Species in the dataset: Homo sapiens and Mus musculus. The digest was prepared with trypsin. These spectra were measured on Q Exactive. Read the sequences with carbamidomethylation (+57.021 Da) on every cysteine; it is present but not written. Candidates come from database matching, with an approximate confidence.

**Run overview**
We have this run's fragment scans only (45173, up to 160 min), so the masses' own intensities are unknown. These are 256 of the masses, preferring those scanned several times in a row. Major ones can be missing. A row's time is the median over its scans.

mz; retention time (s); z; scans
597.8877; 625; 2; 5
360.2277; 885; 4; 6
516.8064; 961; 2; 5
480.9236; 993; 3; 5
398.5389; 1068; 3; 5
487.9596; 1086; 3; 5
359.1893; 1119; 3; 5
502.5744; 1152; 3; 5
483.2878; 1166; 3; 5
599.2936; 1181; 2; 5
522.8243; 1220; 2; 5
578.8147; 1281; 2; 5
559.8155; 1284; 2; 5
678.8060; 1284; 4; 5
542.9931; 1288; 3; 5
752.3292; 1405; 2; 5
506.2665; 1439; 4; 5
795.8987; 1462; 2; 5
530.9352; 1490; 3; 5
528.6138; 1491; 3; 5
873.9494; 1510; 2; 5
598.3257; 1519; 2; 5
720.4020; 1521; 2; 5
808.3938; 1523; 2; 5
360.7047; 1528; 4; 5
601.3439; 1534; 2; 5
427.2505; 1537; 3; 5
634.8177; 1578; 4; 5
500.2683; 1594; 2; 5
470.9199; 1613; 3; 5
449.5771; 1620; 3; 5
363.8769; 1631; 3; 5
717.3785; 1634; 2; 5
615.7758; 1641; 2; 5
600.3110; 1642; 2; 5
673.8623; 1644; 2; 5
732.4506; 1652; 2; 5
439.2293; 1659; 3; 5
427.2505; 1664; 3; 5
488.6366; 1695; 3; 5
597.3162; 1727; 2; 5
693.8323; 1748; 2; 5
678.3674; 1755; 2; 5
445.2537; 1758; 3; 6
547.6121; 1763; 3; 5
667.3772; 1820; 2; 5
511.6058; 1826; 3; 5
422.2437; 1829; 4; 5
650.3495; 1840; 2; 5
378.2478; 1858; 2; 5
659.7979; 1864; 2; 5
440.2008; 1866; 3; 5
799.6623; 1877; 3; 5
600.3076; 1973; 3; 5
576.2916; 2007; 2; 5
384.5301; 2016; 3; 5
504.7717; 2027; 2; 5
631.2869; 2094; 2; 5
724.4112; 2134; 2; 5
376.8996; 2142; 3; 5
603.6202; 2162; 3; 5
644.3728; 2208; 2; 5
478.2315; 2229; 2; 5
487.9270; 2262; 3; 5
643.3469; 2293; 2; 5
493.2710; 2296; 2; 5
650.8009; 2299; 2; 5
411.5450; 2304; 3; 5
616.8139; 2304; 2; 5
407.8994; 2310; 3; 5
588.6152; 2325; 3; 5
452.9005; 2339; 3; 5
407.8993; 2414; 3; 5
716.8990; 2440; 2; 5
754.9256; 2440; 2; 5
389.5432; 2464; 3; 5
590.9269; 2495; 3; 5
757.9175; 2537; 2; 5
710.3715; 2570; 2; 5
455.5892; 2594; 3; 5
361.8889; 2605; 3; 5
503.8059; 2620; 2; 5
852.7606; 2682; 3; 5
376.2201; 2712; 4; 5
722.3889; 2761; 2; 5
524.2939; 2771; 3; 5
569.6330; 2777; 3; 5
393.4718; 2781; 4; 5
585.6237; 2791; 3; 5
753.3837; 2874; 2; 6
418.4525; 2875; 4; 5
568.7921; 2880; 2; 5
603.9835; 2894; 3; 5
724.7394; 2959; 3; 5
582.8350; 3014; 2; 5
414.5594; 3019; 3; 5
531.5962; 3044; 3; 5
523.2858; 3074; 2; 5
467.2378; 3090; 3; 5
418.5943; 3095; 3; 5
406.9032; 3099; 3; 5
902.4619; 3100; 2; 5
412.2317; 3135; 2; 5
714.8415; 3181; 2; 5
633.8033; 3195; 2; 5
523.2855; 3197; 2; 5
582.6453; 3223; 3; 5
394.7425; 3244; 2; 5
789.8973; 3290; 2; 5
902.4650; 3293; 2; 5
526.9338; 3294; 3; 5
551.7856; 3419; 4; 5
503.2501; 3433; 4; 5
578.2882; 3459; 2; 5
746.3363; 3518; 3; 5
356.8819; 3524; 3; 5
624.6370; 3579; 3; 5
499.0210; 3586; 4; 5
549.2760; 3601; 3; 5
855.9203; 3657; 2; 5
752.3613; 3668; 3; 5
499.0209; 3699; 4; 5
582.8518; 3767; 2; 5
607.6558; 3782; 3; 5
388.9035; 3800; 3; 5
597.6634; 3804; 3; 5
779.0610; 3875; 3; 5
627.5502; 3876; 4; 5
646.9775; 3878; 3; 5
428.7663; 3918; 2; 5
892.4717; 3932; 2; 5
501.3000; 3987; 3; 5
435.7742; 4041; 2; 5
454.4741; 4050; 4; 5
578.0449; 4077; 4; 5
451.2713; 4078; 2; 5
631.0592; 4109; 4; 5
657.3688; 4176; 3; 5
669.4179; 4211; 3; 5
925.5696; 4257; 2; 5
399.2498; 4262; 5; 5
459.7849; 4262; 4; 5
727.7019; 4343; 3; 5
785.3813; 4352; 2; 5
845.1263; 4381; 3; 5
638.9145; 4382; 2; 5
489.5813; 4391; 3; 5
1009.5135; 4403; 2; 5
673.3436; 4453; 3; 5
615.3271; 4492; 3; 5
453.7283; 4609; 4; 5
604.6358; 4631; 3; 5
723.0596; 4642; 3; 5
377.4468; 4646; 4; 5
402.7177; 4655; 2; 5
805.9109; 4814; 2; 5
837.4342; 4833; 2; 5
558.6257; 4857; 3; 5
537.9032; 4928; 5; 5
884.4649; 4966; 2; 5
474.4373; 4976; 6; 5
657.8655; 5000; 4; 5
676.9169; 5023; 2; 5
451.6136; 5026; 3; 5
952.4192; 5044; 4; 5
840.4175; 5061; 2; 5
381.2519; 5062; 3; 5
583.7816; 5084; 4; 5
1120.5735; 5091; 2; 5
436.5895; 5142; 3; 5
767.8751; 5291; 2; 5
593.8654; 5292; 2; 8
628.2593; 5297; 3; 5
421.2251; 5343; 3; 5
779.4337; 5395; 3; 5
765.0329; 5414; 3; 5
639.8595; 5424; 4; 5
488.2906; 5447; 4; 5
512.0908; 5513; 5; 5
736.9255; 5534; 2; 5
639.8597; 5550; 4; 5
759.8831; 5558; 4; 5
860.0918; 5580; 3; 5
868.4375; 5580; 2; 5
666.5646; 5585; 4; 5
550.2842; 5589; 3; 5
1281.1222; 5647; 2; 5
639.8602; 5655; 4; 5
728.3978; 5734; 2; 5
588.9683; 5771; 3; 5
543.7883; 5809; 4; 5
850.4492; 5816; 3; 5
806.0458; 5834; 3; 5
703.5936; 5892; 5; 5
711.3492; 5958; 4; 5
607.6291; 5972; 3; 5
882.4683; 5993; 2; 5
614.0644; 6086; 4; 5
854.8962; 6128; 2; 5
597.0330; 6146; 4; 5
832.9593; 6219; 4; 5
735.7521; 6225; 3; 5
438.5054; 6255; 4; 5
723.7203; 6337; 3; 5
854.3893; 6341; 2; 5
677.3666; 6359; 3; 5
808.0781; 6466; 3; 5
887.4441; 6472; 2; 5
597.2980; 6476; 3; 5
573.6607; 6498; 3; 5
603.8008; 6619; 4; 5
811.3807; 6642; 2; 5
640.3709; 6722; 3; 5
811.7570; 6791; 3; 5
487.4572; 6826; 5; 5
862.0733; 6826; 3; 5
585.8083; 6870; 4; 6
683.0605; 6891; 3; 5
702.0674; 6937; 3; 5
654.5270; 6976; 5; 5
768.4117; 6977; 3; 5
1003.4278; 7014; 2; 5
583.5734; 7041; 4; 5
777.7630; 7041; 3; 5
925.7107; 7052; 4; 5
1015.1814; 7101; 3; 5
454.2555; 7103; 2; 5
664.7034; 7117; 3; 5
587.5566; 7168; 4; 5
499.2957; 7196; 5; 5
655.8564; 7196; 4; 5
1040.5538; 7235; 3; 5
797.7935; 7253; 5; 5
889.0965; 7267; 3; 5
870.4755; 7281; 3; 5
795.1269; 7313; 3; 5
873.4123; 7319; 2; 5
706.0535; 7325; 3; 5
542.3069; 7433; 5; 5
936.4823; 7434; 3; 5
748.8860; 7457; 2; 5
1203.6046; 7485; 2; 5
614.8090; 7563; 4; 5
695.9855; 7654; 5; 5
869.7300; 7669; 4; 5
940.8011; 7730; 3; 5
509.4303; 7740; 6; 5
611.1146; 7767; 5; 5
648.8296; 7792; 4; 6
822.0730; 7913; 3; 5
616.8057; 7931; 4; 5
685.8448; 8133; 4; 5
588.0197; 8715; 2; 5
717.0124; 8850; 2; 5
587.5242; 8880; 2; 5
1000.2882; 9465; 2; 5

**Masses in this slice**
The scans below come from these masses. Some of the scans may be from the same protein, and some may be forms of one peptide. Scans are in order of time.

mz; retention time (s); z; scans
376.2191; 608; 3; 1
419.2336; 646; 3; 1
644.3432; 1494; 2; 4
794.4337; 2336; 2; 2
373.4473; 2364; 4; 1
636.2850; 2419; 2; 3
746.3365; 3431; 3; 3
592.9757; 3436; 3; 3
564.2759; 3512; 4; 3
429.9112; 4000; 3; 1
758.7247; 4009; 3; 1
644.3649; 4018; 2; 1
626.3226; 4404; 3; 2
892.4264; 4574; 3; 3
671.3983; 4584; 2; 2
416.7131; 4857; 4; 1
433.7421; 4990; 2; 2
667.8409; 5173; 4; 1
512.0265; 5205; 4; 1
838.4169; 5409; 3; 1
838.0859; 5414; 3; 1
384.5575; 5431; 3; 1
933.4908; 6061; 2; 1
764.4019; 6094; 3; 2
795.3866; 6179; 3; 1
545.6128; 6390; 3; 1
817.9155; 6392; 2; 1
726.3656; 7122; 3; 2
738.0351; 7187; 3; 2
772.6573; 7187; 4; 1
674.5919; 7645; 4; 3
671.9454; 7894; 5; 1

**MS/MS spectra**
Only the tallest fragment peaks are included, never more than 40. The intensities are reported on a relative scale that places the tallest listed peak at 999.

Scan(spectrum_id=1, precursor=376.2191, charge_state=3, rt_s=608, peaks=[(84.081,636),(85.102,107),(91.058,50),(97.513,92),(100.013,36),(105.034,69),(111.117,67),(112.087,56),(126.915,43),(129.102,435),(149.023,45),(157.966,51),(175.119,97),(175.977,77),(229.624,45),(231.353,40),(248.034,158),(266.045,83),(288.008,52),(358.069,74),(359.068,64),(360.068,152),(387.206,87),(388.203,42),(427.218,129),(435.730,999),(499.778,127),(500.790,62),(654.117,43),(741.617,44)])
Best hit: KKPGQEGARR (0.90)
From: Small ribosomal subunit protein uS9m (MRPS9, P82933)
Annotated peaks:
84.081: K-NH3 immonium
112.087: R-NH3 immonium
129.102: b2++
175.119: y1
387.206: y7++
427.218: y8-NH3++
435.730: y8++
499.778: y9++

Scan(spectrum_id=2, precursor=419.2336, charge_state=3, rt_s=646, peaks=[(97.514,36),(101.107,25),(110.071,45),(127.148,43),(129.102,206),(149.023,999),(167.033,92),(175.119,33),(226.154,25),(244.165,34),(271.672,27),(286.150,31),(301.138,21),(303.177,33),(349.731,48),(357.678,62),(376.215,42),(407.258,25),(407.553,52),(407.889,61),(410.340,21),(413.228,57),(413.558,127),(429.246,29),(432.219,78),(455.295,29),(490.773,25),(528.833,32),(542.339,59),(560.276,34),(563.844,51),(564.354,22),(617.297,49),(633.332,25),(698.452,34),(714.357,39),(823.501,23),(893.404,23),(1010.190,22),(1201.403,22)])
Best hit: ERKKPGQEGAR (0.99)
From: Small ribosomal subunit protein uS9m (MRPS9, P82933)
Annotated peaks:
101.107: K immonium
175.119: y1
271.672: b4++
286.150: b2
303.177: y3
357.678: y7++
376.215: y10+++
413.228: parent-H2O+++
413.558: parent-NH3+++
432.219: y4
542.339: b4
560.276: y5
617.297: y6
714.357: y7

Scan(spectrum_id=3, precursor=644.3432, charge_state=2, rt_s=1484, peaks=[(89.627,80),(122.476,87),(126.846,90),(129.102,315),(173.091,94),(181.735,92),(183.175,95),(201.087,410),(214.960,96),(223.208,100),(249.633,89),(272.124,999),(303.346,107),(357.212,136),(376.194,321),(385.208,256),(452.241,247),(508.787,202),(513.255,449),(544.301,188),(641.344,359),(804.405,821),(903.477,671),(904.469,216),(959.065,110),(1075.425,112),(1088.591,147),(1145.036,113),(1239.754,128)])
Best hit: AEAIVYKHGSGR (0.99)
From: Small ribosomal subunit protein uS9m (MRPS9, P82933)
Annotated peaks:
173.091: a2
201.087: b2
272.124: b3
357.212: a4
376.194: y4
385.208: b4
452.241: y8++
508.787: y9++
513.255: y5
544.301: y10++
641.344: y6
804.405: y7
903.477: y8

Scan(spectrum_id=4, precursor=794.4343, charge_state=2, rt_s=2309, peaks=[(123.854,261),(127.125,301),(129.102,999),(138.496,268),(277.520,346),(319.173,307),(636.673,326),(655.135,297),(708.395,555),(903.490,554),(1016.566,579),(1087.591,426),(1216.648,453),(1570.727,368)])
Best hit: TAKAEAIVYKHGSGR (0.90)
From: Small ribosomal subunit protein uS9m (MRPS9, P82933)
Annotated peaks:
319.173: y3
708.395: y13++
903.490: y8
1016.566: y9
1087.591: y10
1216.648: y11

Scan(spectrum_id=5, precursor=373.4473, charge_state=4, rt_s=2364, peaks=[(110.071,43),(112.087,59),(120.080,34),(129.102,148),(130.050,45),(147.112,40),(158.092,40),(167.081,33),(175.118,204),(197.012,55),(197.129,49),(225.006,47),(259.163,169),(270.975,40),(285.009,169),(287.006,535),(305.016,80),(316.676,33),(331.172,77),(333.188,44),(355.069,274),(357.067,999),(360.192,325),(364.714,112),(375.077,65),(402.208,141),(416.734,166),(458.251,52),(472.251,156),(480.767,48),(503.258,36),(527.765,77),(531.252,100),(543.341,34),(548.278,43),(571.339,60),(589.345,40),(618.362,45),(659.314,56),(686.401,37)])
Best hit: SRSAEQISDSVRR (0.99)
From: Protein SCO2 homolog, mitochondrial (SCO2, O43819)
Annotated peaks:
112.087: R-NH3 immonium
158.092: y1-NH3
175.118: y1
259.163: y4++
316.676: y5++
331.172: b3
360.192: y6++
402.208: b4
416.734: y7++
472.251: y8-NH3++
480.767: y8++
503.258: a5
531.252: b5
659.314: b6

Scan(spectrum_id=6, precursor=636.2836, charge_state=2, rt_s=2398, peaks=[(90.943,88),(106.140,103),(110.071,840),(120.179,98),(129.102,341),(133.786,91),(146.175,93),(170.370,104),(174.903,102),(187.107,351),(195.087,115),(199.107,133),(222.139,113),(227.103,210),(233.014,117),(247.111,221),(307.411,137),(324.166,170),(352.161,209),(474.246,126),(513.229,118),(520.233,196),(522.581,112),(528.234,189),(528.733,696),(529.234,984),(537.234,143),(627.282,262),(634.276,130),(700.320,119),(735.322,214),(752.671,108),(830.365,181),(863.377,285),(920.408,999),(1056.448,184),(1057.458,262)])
Best hit: VSSSCLTM[+15.9949]ENK (0.90)
From: Microtubule-actin cross-linking factor 1, isoforms 1/2/3/4 (Macf1, Q9QXZ0, Mus musculus)
Annotated peaks:
129.102: y1-H2O
187.107: b2
537.234: y4
627.282: parent-H2O++
634.276: b6
735.322: b7

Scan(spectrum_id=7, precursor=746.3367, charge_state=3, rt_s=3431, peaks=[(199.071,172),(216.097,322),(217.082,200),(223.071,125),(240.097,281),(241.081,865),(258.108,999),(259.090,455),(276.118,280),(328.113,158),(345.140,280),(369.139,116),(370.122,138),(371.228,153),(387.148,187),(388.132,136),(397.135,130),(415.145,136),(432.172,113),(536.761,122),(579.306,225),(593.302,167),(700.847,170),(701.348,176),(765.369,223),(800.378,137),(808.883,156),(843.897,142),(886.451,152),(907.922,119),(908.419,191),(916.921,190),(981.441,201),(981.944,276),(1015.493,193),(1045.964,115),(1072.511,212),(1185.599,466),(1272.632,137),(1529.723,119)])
Best hit: KLEKEEEEGISQESSEEEQ (0.99)
From: High mobility group protein HMG-I/HMG-Y (HMGA1, P17096)
Annotated peaks:
199.071: int. ES-H2O
216.097: int. SQ
217.082: int. ES
258.108: y2-H2O
259.090: y2-NH3
276.118: y2
345.140: int. SQE
371.228: b3
387.148: y3-H2O
388.132: y3-NH3
432.172: int. SQES
536.761: b9++
593.302: b10++
700.847: b12++
701.348: b12++ iso1
765.369: b13++
800.378: b14-NH3++
808.883: b14++
886.451: b7
907.922: b16-H2O++
908.419: b16-H2O++ iso1
916.921: b16++
981.441: b17++
981.944: b17++ iso1
1015.493: b8
1045.964: b18++
1072.511: b9
1185.599: b10
1272.632: b11
1529.723: b13

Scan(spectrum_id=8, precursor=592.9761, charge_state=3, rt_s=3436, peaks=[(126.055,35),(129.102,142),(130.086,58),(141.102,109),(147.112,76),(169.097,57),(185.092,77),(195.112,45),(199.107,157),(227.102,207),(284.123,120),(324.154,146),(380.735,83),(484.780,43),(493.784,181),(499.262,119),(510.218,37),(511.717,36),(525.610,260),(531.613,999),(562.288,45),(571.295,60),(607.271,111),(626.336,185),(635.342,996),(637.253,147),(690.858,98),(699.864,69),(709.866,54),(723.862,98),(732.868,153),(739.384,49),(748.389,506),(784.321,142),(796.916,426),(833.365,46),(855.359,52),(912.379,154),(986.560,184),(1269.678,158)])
Best hit: [+42.0106]-AAPPEPGEPEERKSLK (0.90)
From: Cytochrome c oxidase assembly protein COX20, mitochondrial (COX20, Q5RI15)
Annotated peaks:
129.102: y1-H2O
130.086: y1-NH3
141.102: int. AP-CO
147.112: y1
169.097: int. AP
185.092: b2
195.112: int. PP
199.107: int. PE-CO
227.102: int. PE
284.123: int. EPG
324.154: int. PPE
380.735: y6++
484.780: y8-H2O++
493.784: y8++
499.262: y13+++
510.218: int. PEPGE
531.613: y14+++
607.271: int. PPEPGE
626.336: y11-H2O++
635.342: y11++
690.858: y12-H2O++
699.864: y12++
739.384: y13-H2O++
748.389: y13++
796.916: y14++
986.560: y8
1269.678: y11

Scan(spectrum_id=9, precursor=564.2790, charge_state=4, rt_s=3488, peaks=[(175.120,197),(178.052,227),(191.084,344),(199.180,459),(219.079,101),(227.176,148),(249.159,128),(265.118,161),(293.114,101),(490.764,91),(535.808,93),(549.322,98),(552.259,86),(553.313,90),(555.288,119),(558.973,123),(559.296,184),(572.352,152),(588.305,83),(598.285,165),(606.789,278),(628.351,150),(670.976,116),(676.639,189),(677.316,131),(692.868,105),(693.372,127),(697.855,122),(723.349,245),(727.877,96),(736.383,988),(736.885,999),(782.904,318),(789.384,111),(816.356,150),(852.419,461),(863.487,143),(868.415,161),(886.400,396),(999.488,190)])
Best hit: ILYEGTHLDPERKHNGSSSN (0.60); or something unlisted (0.40)
From: Cytochrome c oxidase assembly protein COX20, mitochondrial (COX20, Q5RI15), if the peptide is right
Annotated peaks:
199.180: a2
227.176: b2
598.285: y11-NH3++
606.789: y11++
676.639: y18+++
789.384: y14++
868.415: y16++

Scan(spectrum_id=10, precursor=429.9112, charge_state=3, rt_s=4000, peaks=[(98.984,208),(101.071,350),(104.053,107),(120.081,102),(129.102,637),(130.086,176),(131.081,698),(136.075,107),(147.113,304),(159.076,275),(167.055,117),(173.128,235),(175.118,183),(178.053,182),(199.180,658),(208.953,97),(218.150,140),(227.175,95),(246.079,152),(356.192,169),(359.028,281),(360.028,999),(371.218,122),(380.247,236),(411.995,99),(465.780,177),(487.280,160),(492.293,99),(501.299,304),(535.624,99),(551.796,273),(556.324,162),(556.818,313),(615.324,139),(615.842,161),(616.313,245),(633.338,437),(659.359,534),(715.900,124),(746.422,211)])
Best hit: SAQAGAIRLAMAK (0.90)
From: Small ribosomal subunit protein uS9m (MRPS9, P82933)
Annotated peaks:
101.071: Q immonium
104.053: M immonium
129.102: y1-H2O
130.086: y1-NH3
131.081: a2
147.113: y1
159.076: b2
218.150: y2
465.780: y9++
501.299: y10++
556.818: y11-NH3++

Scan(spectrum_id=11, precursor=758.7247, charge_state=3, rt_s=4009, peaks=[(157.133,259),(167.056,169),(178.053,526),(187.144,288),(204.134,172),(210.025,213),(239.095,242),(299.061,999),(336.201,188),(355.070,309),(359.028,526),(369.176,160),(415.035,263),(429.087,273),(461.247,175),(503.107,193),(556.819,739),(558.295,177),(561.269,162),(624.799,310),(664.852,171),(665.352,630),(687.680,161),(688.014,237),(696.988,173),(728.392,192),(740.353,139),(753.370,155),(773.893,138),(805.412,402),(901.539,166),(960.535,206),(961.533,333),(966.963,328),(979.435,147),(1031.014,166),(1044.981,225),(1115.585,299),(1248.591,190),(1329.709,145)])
Best hit: no reliable match

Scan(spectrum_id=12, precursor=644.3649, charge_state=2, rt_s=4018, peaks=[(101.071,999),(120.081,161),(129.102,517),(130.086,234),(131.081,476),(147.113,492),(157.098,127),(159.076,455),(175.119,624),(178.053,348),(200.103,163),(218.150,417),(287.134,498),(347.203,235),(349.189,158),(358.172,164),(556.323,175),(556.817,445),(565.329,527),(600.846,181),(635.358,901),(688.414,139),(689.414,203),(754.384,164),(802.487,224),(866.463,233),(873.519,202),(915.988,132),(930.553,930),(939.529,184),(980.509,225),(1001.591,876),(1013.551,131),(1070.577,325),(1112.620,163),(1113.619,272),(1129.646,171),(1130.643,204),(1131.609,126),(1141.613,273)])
The same neutral mass as scan 10, in a different charge state and at about the same time. The peaks in common include that scan's b2, y1 and y2.
Best hit: SAQAGAIRLAMAK (0.99)
From: Small ribosomal subunit protein uS9m (MRPS9, P82933)
Annotated peaks:
101.071: Q immonium
129.102: y1-H2O
130.086: y1-NH3
131.081: a2
147.113: y1
159.076: b2
200.103: int. AQ
218.150: y2
287.134: b3
349.189: y3
358.172: b4
556.817: y11-NH3++
565.329: y11++
600.846: y12++
635.358: parent-H2O++
689.414: y6
930.553: y9
939.529: b10
1001.591: y10
1070.577: b11
1112.620: y11-NH3
1113.619: a12
1129.646: y11
1130.643: y11 iso1
1141.613: b12

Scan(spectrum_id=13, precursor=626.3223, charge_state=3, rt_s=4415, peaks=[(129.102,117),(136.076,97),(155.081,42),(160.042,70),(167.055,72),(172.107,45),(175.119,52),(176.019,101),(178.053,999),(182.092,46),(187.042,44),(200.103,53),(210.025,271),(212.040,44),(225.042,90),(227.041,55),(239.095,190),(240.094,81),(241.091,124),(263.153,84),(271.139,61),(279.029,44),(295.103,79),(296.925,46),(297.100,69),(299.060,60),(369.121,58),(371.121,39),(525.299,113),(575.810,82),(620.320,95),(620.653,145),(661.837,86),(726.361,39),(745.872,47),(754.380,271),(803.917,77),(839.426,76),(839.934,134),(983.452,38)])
Best hit: QAAVGQGDFHLLDHRGR (0.90)
From: Protein SCO2 homolog, mitochondrial (SCO2, O43819)
Annotated peaks:
172.107: a2
175.119: y1
182.092: b2-H2O
200.103: b2
263.153: y4++
271.139: b3
525.299: y4
575.810: y9++
620.320: parent-H2O+++
620.653: parent-H2O+++ iso1
661.837: y11++
754.380: y13++
803.917: y14++
839.426: y15++
839.934: y15++ iso1

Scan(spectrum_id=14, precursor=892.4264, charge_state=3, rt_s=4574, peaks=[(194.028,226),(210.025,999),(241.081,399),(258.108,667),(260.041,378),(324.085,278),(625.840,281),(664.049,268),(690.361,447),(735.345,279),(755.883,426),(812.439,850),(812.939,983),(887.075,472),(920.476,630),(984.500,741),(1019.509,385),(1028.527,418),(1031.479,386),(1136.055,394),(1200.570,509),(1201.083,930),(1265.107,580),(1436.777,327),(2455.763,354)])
Against scan 7, the neutral mass is about 438.27 Da heavier. Moved by the same mass, divided by the ion's charge: that scan's b9++ to 755.883 (b13++ here), b10++ to 812.439 (b14++ here), b13++ to 984.500 (b17++ here), b16++ to 1136.055 (b20++ here), b17++ to 1200.570 (b21++ here).
Best hit: GRPKKLEKEEEEGISQESSEEEQ (0.90)
From: High mobility group protein HMG-I/HMG-Y (HMGA1, P17096)
Annotated peaks:
258.108: y2-H2O
755.883: b13++
812.439: b14++
812.939: b14++ iso1
984.500: b17++
1019.509: b18-NH3++
1136.055: b20++
1200.570: b21++
1265.107: b22++

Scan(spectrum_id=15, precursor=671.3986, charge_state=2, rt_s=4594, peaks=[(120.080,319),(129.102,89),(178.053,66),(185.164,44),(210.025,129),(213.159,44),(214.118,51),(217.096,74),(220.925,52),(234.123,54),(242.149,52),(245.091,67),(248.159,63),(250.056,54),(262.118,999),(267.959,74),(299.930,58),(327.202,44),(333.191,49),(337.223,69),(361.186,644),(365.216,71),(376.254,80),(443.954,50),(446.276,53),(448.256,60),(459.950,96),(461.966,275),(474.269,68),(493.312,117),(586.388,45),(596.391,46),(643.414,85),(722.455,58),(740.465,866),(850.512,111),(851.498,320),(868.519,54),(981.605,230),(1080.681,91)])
Best hit: FNVIQPGPIKTK (0.99)
From: 2,4-dienoyl-CoA reductase [(3E)-enoyl-CoA-producing], mitochondrial (DECR1, Q16698)
Annotated peaks:
120.080: F immonium
129.102: y1-H2O
185.164: int. VI-CO
213.159: int. VI
214.118: int. NV
234.123: a2
242.149: int. IQ
245.091: b2-NH3
248.159: y2
262.118: b2
327.202: int. NVI
333.191: a3
361.186: b3
365.216: int. PGPI
376.254: y3
446.276: a4
474.269: b4
493.312: int. PGPIK
586.388: y5
643.414: y6
722.455: y7-H2O
740.465: y7
850.512: y8-H2O
851.498: y8-NH3
868.519: y8
981.605: y9
1080.681: y10

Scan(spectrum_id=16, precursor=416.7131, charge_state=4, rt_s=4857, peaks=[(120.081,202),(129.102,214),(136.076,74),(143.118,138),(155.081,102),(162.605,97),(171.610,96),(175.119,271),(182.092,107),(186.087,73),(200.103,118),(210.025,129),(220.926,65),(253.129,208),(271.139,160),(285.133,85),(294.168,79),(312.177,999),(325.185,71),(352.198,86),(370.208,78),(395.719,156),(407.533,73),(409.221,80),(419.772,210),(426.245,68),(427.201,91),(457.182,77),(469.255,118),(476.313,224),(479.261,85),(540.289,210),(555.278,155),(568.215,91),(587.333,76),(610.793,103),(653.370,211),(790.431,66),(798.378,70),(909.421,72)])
Relative to scan 13, the neutral mass is about 213.12 Da lighter. Recurring here: scan 13's b2, b3 and y1. Shifted by that mass, divided by the ion's charge: scan 13's y4 to 312.177 (y2 here), y9++ to 469.255 (y7++ here).
Best hit: QAAVGQGDFHLLDHR (0.99)
From: Protein SCO2 homolog, mitochondrial (SCO2, O43819)
Annotated peaks:
120.081: F immonium
175.119: y1
182.092: b2-H2O
186.087: int. GQ
200.103: b2
253.129: b3-H2O
271.139: b3
285.133: int. FH
294.168: y2-H2O
312.177: y2
352.198: b4-H2O
370.208: b4
395.719: y6++
409.221: b5-H2O
427.201: y3
457.182: int. GDFH
469.255: y7++
479.261: int. HLLD
540.289: y4
555.278: parent+++
610.793: y10-NH3++
653.370: y5
790.431: y6

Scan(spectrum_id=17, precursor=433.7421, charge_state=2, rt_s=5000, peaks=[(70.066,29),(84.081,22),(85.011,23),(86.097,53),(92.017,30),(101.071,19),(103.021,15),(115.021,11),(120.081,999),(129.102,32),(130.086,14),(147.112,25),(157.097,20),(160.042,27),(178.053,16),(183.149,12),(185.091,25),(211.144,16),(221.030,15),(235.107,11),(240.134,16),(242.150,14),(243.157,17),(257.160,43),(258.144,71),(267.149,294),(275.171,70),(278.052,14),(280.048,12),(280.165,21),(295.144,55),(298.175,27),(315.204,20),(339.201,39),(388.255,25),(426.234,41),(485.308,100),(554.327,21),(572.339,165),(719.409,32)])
Best hit: FFSPLQK (0.99)
From: 2,4-dienoyl-CoA reductase [(3E)-enoyl-CoA-producing], mitochondrial (DECR1, Q16698)
Annotated peaks:
70.066: P immonium
84.081: K-NH3 immonium
86.097: L/I immonium
101.071: Q immonium
120.081: F immonium
129.102: y1-H2O
130.086: y1-NH3
147.112: y1
157.097: int. SP-CO
183.149: int. PL-CO
185.091: int. SP
211.144: int. PL
235.107: int. FS
242.150: int. LQ
243.157: y4++
257.160: y2-H2O
258.144: y2-NH3
267.149: a2
275.171: y2
280.165: int. SPL-H2O
295.144: b2
298.175: int. SPL
339.201: int. PLQ
388.255: y3
426.234: int. SPLQ
485.308: y4
554.327: y5-H2O
572.339: y5
719.409: y6

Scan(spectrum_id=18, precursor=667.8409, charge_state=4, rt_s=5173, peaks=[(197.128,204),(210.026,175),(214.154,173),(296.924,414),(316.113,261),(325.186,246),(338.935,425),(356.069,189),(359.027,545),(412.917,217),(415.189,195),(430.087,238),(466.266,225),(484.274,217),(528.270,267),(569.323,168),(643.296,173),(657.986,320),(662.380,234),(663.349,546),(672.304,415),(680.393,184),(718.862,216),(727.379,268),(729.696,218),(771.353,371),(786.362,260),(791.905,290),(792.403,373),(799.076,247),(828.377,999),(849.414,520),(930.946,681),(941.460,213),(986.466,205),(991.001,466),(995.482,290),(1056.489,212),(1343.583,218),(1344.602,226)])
Best hit: QLIEPVQYDEQGMAFSKSEGKRK (0.90)
From: Small ribosomal subunit protein uS9m (MRPS9, P82933)
Annotated peaks:
214.154: a2
325.186: int. PVQ
466.266: b4-H2O
484.274: b4
528.270: y14+++
569.323: y10++
662.380: b6-H2O
663.349: y12++
680.393: b6
718.862: y13-NH3++
727.379: y13++
791.905: y14++
792.403: y14++ iso1
849.414: y15++
930.946: y16++
986.466: y17-NH3++

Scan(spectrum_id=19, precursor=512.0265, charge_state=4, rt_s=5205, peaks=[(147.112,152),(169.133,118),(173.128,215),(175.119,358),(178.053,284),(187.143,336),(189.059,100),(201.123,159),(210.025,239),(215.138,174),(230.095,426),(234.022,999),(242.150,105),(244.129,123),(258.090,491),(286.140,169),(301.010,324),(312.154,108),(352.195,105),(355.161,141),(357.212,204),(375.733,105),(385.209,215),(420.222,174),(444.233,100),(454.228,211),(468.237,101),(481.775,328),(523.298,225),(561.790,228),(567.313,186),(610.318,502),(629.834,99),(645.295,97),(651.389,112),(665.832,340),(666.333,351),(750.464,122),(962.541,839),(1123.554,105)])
Best hit: LGDVISIQPCPDVKYGKR (0.99)
From: Transitional endoplasmic reticulum ATPase (VCP, P55072)
Annotated peaks:
175.119: y1
286.140: b3
312.154: int. PDV
357.212: a4
375.733: y6++
385.209: b4
481.775: y8++
523.298: y4
561.790: y9++
567.313: b6-H2O
610.318: y10++
651.389: y5
665.832: y11-NH3++
666.333: y11-NH3++ iso1
750.464: y6
962.541: y8

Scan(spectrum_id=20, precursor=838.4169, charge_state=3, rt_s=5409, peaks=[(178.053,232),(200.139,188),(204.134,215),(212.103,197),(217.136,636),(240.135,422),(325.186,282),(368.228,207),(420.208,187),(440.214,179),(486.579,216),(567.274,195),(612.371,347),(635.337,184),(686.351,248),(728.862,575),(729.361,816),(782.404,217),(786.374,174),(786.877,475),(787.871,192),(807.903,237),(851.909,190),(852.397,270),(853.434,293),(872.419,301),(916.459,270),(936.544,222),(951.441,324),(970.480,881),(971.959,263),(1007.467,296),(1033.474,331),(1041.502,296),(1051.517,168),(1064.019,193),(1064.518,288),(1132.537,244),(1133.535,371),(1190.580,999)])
Best hit: KQLIEPVQYDEQGMAFSKSEGK via the M+1 peak (0.75); or KQLIEPVQYDEQ[+0.9840]GMAFSKSEGK (0.10)
From: Small ribosomal subunit protein uS9m (MRPS9, P82933)
Annotated peaks (best match):
204.134: y2
240.135: b2-NH3
420.208: y4
612.371: b5
635.337: y6
782.404: y7
853.434: y8
936.544: b8
1041.502: y10

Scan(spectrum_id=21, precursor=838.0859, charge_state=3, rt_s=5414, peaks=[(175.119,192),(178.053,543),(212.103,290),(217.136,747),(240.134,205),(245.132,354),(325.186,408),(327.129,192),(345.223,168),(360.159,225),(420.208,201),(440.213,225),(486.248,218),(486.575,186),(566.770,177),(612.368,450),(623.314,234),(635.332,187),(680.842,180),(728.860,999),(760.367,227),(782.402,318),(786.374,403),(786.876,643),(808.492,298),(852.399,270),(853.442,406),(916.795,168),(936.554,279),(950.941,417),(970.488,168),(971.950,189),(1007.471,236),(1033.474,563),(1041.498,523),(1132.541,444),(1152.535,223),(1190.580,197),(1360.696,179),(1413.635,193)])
Best hit: KQLIEPVQYDEQGMAFSKSEGK (0.90)
From: Small ribosomal subunit protein uS9m (MRPS9, P82933)
Annotated peaks:
240.134: b2-NH3
325.186: int. PVQ
420.208: y4
612.368: b5
635.332: y6
782.402: y7
808.492: b7
853.442: y8
936.554: b8
950.941: y17++
1041.498: y10
1152.535: y11-NH3
1413.635: y13

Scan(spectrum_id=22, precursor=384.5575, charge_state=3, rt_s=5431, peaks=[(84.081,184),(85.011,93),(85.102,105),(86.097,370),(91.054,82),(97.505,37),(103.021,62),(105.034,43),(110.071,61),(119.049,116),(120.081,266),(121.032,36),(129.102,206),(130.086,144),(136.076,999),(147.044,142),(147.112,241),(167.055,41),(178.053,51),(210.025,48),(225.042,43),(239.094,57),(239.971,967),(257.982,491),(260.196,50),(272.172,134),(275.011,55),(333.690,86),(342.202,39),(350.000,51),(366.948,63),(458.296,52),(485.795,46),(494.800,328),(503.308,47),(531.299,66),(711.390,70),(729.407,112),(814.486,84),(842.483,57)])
Best hit: YGIRGFPTIK (0.90)
From: Protein disulfide-isomerase A6 (PDIA6, Q15084)
Annotated peaks:
84.081: K-NH3 immonium
86.097: L/I immonium
120.081: F immonium
129.102: y1-H2O
130.086: y1-NH3
136.076: Y immonium
147.112: y1
260.196: y2
458.296: y4
485.795: y9-H2O++
494.800: y9++

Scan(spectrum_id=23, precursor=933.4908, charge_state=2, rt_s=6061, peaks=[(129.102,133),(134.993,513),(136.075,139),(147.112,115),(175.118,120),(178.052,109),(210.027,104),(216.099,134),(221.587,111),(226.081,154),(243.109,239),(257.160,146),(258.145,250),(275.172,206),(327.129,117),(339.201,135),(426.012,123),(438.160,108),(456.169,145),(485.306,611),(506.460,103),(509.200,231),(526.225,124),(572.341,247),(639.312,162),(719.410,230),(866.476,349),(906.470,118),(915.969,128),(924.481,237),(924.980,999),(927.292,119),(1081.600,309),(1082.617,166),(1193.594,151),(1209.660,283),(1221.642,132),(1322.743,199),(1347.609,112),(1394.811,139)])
Against scan 17, the neutral mass is about 999.50 Da heavier. The peaks in common include scan 17's y1, y2, y4, y5 and y6.
Best hit: QNTEALQSKFFSPLQK (0.99)
From: 2,4-dienoyl-CoA reductase [(3E)-enoyl-CoA-producing], mitochondrial (DECR1, Q16698)
Annotated peaks:
129.102: y1-H2O
147.112: y1
216.099: int. NT
226.081: b2-NH3
243.109: b2
257.160: y2-H2O
258.145: y2-NH3
275.172: y2
327.129: b3-NH3
339.201: int. PLQ
456.169: b4-NH3
485.306: y4
526.225: b5-H2O
572.341: y5
639.312: b6-H2O
719.410: y6
866.476: y7
924.481: parent-H2O++
924.980: parent-NH3++
1081.600: y9
1209.660: y10
1322.743: y11

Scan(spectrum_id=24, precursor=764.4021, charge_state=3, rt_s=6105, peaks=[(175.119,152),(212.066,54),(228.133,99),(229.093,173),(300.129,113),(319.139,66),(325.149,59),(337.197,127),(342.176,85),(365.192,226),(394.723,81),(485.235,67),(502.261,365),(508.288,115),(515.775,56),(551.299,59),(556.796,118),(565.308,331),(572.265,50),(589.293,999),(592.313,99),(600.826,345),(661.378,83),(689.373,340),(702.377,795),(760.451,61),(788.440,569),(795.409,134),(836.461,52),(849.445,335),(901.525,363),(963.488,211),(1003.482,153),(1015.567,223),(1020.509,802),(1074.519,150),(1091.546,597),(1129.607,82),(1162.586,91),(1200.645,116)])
Best hit: VAGHPNIVINNAAGNFISPTER (0.99)
From: 2,4-dienoyl-CoA reductase [(3E)-enoyl-CoA-producing], mitochondrial (DECR1, Q16698)
Annotated peaks:
175.119: y1
228.133: b3
229.093: int. NN
300.129: int. NNA
319.139: int. GNF
337.197: a4
342.176: int. INN
365.192: b4
394.723: b8++
485.235: y4-NH3
502.261: y4
508.288: b10++
556.796: b11-NH3++
565.308: b11++
572.265: y5-NH3
589.293: y5
592.313: b12-NH3++
600.826: b12++
661.378: a7
689.373: b7
702.377: y6
788.440: b8
795.409: b16++
849.445: y7
901.525: b9
963.488: y8
1003.482: y9-NH3
1015.567: b10
1020.509: y9
1074.519: y10-NH3
1091.546: y10
1129.607: b11
1162.586: y11
1200.645: b12

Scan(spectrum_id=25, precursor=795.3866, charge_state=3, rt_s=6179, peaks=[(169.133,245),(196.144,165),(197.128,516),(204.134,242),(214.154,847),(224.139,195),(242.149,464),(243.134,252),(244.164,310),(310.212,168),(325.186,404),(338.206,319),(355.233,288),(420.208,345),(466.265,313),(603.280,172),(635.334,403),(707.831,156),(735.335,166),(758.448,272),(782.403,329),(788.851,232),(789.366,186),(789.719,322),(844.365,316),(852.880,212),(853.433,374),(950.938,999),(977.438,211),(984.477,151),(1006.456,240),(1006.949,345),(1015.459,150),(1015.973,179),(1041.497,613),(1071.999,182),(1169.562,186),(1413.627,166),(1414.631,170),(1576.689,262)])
Relative to scan 21, this peptide measures about 128.10 Da lighter. Recurring here: scan 21's y4, y6, y7, y8, y10, y13 and y17++.
Best hit: QLIEPVQYDEQGMAFSKSEGK (0.99)
From: Small ribosomal subunit protein uS9m (MRPS9, P82933)
Annotated peaks:
169.133: int. PV-CO
197.128: int. PV
204.134: y2
214.154: a2
224.139: b2-H2O
242.149: b2
243.134: int. IE
325.186: int. PVQ
338.206: b3-NH3
355.233: b3
420.208: y4
466.265: b4-H2O
603.280: int. PVQYD
635.334: y6
782.403: y7
788.851: y14++
844.365: y15-NH3++
852.880: y15++
853.433: y8
950.938: y17++
984.477: y9
1006.456: y18-H2O++
1006.949: y18-NH3++
1015.459: y18++
1041.497: y10
1071.999: y19++
1169.562: y11
1413.627: y13
1414.631: y13 iso1
1576.689: y14

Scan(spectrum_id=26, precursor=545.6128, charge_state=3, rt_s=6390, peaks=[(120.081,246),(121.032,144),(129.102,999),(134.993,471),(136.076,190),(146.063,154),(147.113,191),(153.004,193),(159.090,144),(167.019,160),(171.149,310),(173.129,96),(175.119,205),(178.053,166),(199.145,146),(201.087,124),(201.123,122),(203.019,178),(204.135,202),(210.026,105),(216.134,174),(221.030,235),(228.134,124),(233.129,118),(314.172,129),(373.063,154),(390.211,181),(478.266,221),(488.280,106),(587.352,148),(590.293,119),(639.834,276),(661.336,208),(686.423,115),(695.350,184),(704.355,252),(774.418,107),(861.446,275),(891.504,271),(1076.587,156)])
Best hit: AGVEAMSKSLAAEWGK (0.99)
From: 2,4-dienoyl-CoA reductase [(3E)-enoyl-CoA-producing], mitochondrial (DECR1, Q16698)
Annotated peaks:
129.102: y1-H2O
147.113: y1
159.090: W immonium
204.135: y2
228.134: b3
390.211: y3
590.293: y5
639.834: y12++
661.336: y6
695.350: y13-H2O++
704.355: y13++
774.418: y7
861.446: y8
1076.587: y10

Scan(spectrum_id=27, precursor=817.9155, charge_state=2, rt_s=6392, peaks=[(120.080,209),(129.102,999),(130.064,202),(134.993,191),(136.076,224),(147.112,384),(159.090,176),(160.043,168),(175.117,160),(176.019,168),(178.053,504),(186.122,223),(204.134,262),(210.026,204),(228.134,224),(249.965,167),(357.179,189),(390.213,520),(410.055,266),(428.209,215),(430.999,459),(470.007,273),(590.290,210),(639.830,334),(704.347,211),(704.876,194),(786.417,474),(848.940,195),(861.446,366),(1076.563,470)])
Same neutral mass as scan 26, in a different charge state and at about the same time. Shared peaks include that scan's y1, y2, y3, y5, y8, y10, y12++ and y13++.
Best hit: AGVEAMSKSLAAEWGK (0.99)
From: 2,4-dienoyl-CoA reductase [(3E)-enoyl-CoA-producing], mitochondrial (DECR1, Q16698)
Annotated peaks:
129.102: y1-H2O
147.112: y1
159.090: W immonium
186.122: y2-H2O
204.134: y2
228.134: b3
357.179: b4
390.213: y3
428.209: b5
590.290: y5
639.830: y12++
704.347: y13++
861.446: y8
1076.563: y10

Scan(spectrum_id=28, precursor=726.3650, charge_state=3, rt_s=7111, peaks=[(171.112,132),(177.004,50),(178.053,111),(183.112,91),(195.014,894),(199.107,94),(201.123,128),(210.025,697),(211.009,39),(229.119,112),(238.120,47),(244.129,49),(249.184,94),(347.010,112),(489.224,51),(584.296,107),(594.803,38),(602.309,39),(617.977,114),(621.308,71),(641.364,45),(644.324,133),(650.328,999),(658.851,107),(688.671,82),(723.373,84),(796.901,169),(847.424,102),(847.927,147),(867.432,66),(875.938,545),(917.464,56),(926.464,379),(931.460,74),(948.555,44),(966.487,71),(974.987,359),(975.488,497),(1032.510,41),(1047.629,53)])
Best hit: LDPTGTFEKEMIGRIPCGR (0.99)
From: 2,4-dienoyl-CoA reductase [(3E)-enoyl-CoA-producing], mitochondrial (DECR1, Q16698)
Annotated peaks:
171.112: int. IG
199.107: int. PT
201.123: a2
229.119: b2
489.224: y4
594.803: y10++
602.309: y5
617.977: y16+++
650.328: y17+++
658.851: y11++
688.671: y18+++
723.373: y12++
796.901: y13++
847.424: y14++
847.927: y14++ iso1
867.432: y15-NH3++
875.938: y15++
917.464: y16-H2O++
926.464: y16++
966.487: y17-NH3++
974.987: y17++
975.488: y17++ iso1
1032.510: y18++

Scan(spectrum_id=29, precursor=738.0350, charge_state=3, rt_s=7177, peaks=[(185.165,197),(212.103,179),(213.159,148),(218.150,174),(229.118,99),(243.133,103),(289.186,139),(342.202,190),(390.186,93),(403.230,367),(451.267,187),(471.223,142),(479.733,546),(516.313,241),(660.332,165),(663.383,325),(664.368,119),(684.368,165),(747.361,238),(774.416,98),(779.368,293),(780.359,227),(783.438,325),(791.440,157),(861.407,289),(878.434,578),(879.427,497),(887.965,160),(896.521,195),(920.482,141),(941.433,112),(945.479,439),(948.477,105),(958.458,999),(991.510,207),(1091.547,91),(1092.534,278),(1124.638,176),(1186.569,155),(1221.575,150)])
Best hit: no peptide assigned

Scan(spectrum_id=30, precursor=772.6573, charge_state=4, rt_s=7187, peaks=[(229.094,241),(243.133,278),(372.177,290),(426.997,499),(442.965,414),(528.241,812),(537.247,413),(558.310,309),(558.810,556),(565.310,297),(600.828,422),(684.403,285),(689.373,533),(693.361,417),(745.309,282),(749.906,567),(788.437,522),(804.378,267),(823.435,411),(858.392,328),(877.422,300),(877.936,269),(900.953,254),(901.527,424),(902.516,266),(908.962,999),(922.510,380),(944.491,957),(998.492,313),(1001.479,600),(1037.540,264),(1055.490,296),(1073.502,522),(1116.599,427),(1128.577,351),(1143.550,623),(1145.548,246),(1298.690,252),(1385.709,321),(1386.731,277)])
Compared with scan 24, this peptide measures about 796.42 Da heavier. Shared peaks include scan 24's b7, b8, b9, b11++ and b12++. Moved by the same mass: that scan's y4 to 1298.690 (y11 here), y5 to 1385.709 (y12 here).
Best hit: VAGHPNIVINNAAGNFISPTERLSPNAWK (0.90)
From: 2,4-dienoyl-CoA reductase [(3E)-enoyl-CoA-producing], mitochondrial (DECR1, Q16698)
Annotated peaks:
565.310: b11++
600.828: b12++
689.373: b7
693.361: y12++
749.906: y13++
788.437: b8
823.435: y14++
901.527: b9
908.962: y16++
944.491: y17++
1128.577: b22-NH3++
1298.690: y11
1385.709: y12

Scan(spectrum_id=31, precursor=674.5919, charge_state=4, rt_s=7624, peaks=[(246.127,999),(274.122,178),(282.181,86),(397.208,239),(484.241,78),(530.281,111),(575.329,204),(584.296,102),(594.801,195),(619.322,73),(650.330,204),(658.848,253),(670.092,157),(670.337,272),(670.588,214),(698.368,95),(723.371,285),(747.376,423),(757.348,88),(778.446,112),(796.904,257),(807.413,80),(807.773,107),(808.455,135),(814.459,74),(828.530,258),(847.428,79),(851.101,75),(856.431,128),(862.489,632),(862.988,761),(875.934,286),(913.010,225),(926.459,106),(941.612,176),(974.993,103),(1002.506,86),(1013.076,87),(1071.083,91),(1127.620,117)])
Against scan 28, this peptide measures about 518.27 Da heavier. Recurring here: that scan's y11++, y12++, y13++, y14++, y15++, y16++, y17++ and y17+++. Shifted by that mass: that scan's b2 to 747.376 (b7 here).
Best hit: GAFSRLDPTGTFEKEMIGRIPCGR (0.90)
From: 2,4-dienoyl-CoA reductase [(3E)-enoyl-CoA-producing], mitochondrial (DECR1, Q16698)
Annotated peaks:
530.281: y9++
584.296: y15+++
594.801: y10++
650.330: y17+++
658.848: y11++
670.092: parent-H2O++++
670.337: parent-NH3++++
670.588: parent-NH3++++ iso1
723.371: y12++
747.376: b7
796.904: y13++
807.413: y21+++
847.428: y14++
856.431: y22+++
875.934: y15++
926.459: y16++
974.993: y17++
1002.506: b10

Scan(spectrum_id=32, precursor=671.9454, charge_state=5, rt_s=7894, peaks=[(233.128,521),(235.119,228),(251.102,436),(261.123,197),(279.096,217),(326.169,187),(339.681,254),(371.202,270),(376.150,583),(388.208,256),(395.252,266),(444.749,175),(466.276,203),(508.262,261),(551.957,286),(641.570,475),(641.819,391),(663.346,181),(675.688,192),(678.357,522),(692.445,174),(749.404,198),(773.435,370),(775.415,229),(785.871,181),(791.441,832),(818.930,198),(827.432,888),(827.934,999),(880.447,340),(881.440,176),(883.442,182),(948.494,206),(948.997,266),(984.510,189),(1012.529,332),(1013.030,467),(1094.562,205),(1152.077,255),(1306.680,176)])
Best hit: no reliable match

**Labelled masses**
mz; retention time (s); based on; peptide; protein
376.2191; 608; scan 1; KKPGQEGARR; MRPS9
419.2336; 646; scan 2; ERKKPGQEGAR; MRPS9
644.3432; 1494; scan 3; AEAIVYKHGSGR; MRPS9
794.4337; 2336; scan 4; TAKAEAIVYKHGSGR; MRPS9
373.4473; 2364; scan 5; SRSAEQISDSVRR; SCO2
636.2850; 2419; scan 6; VSSSCLTM[+15.9949]ENK; Macf1
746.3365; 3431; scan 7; KLEKEEEEGISQESSEEEQ; HMGA1
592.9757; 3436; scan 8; [+42.0106]-AAPPEPGEPEERKSLK; COX20
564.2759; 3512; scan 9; ILYEGTHLDPERKHNGSSSN (uncertain); COX20, if the peptide is right
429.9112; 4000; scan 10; SAQAGAIRLAMAK; MRPS9
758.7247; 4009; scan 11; not assigned; -
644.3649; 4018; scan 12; SAQAGAIRLAMAK; MRPS9
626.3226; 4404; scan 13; QAAVGQGDFHLLDHRGR; SCO2
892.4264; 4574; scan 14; GRPKKLEKEEEEGISQESSEEEQ; HMGA1
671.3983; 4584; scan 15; FNVIQPGPIKTK; DECR1
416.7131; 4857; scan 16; QAAVGQGDFHLLDHR; SCO2
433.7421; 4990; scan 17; FFSPLQK; DECR1
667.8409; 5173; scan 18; QLIEPVQYDEQGMAFSKSEGKRK; MRPS9
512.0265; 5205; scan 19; LGDVISIQPCPDVKYGKR; VCP
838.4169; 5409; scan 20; KQLIEPVQYDEQGMAFSKSEGK via the M+1 peak (uncertain); MRPS9
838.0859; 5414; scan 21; KQLIEPVQYDEQGMAFSKSEGK; MRPS9
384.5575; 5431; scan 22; YGIRGFPTIK; PDIA6
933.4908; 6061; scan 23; QNTEALQSKFFSPLQK; DECR1
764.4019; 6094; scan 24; VAGHPNIVINNAAGNFISPTER; DECR1
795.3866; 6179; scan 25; QLIEPVQYDEQGMAFSKSEGK; MRPS9
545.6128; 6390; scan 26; AGVEAMSKSLAAEWGK; DECR1
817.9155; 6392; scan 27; AGVEAMSKSLAAEWGK; DECR1
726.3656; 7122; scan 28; LDPTGTFEKEMIGRIPCGR; DECR1
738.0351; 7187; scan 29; not assigned; -
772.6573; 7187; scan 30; VAGHPNIVINNAAGNFISPTERLSPNAWK; DECR1
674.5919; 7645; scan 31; GAFSRLDPTGTFEKEMIGRIPCGR; DECR1
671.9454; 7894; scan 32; not assigned; -

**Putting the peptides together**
- Scans 1, 2, 3, 4, 10, 12, 18, 20, 21 and 25: 8 peptides of Small ribosomal subunit protein uS9m (MRPS9, P82933). These scans cover residues 254-292, 338-350 and 378-389 of its 396 residues.
- Scans 5, 13 and 16: 3 peptides of Protein SCO2 homolog, mitochondrial (SCO2, O43819). These scans cover residues 96-112 and 244-256 of its 266 residues.
- Scans 7 and 14: 2 peptides of High mobility group protein HMG-I/HMG-Y (HMGA1, P17096). These scans cover residues 85-107 of its 107 residues.
- Scans 15, 17, 23, 24, 26, 27, 28, 30 and 31: 8 peptides of 2,4-dienoyl-CoA reductase [(3E)-enoyl-CoA-producing], mitochondrial (DECR1, Q16698). These scans cover residues 34-49, 134-162, 215-230 and 235-270 of its 335 residues.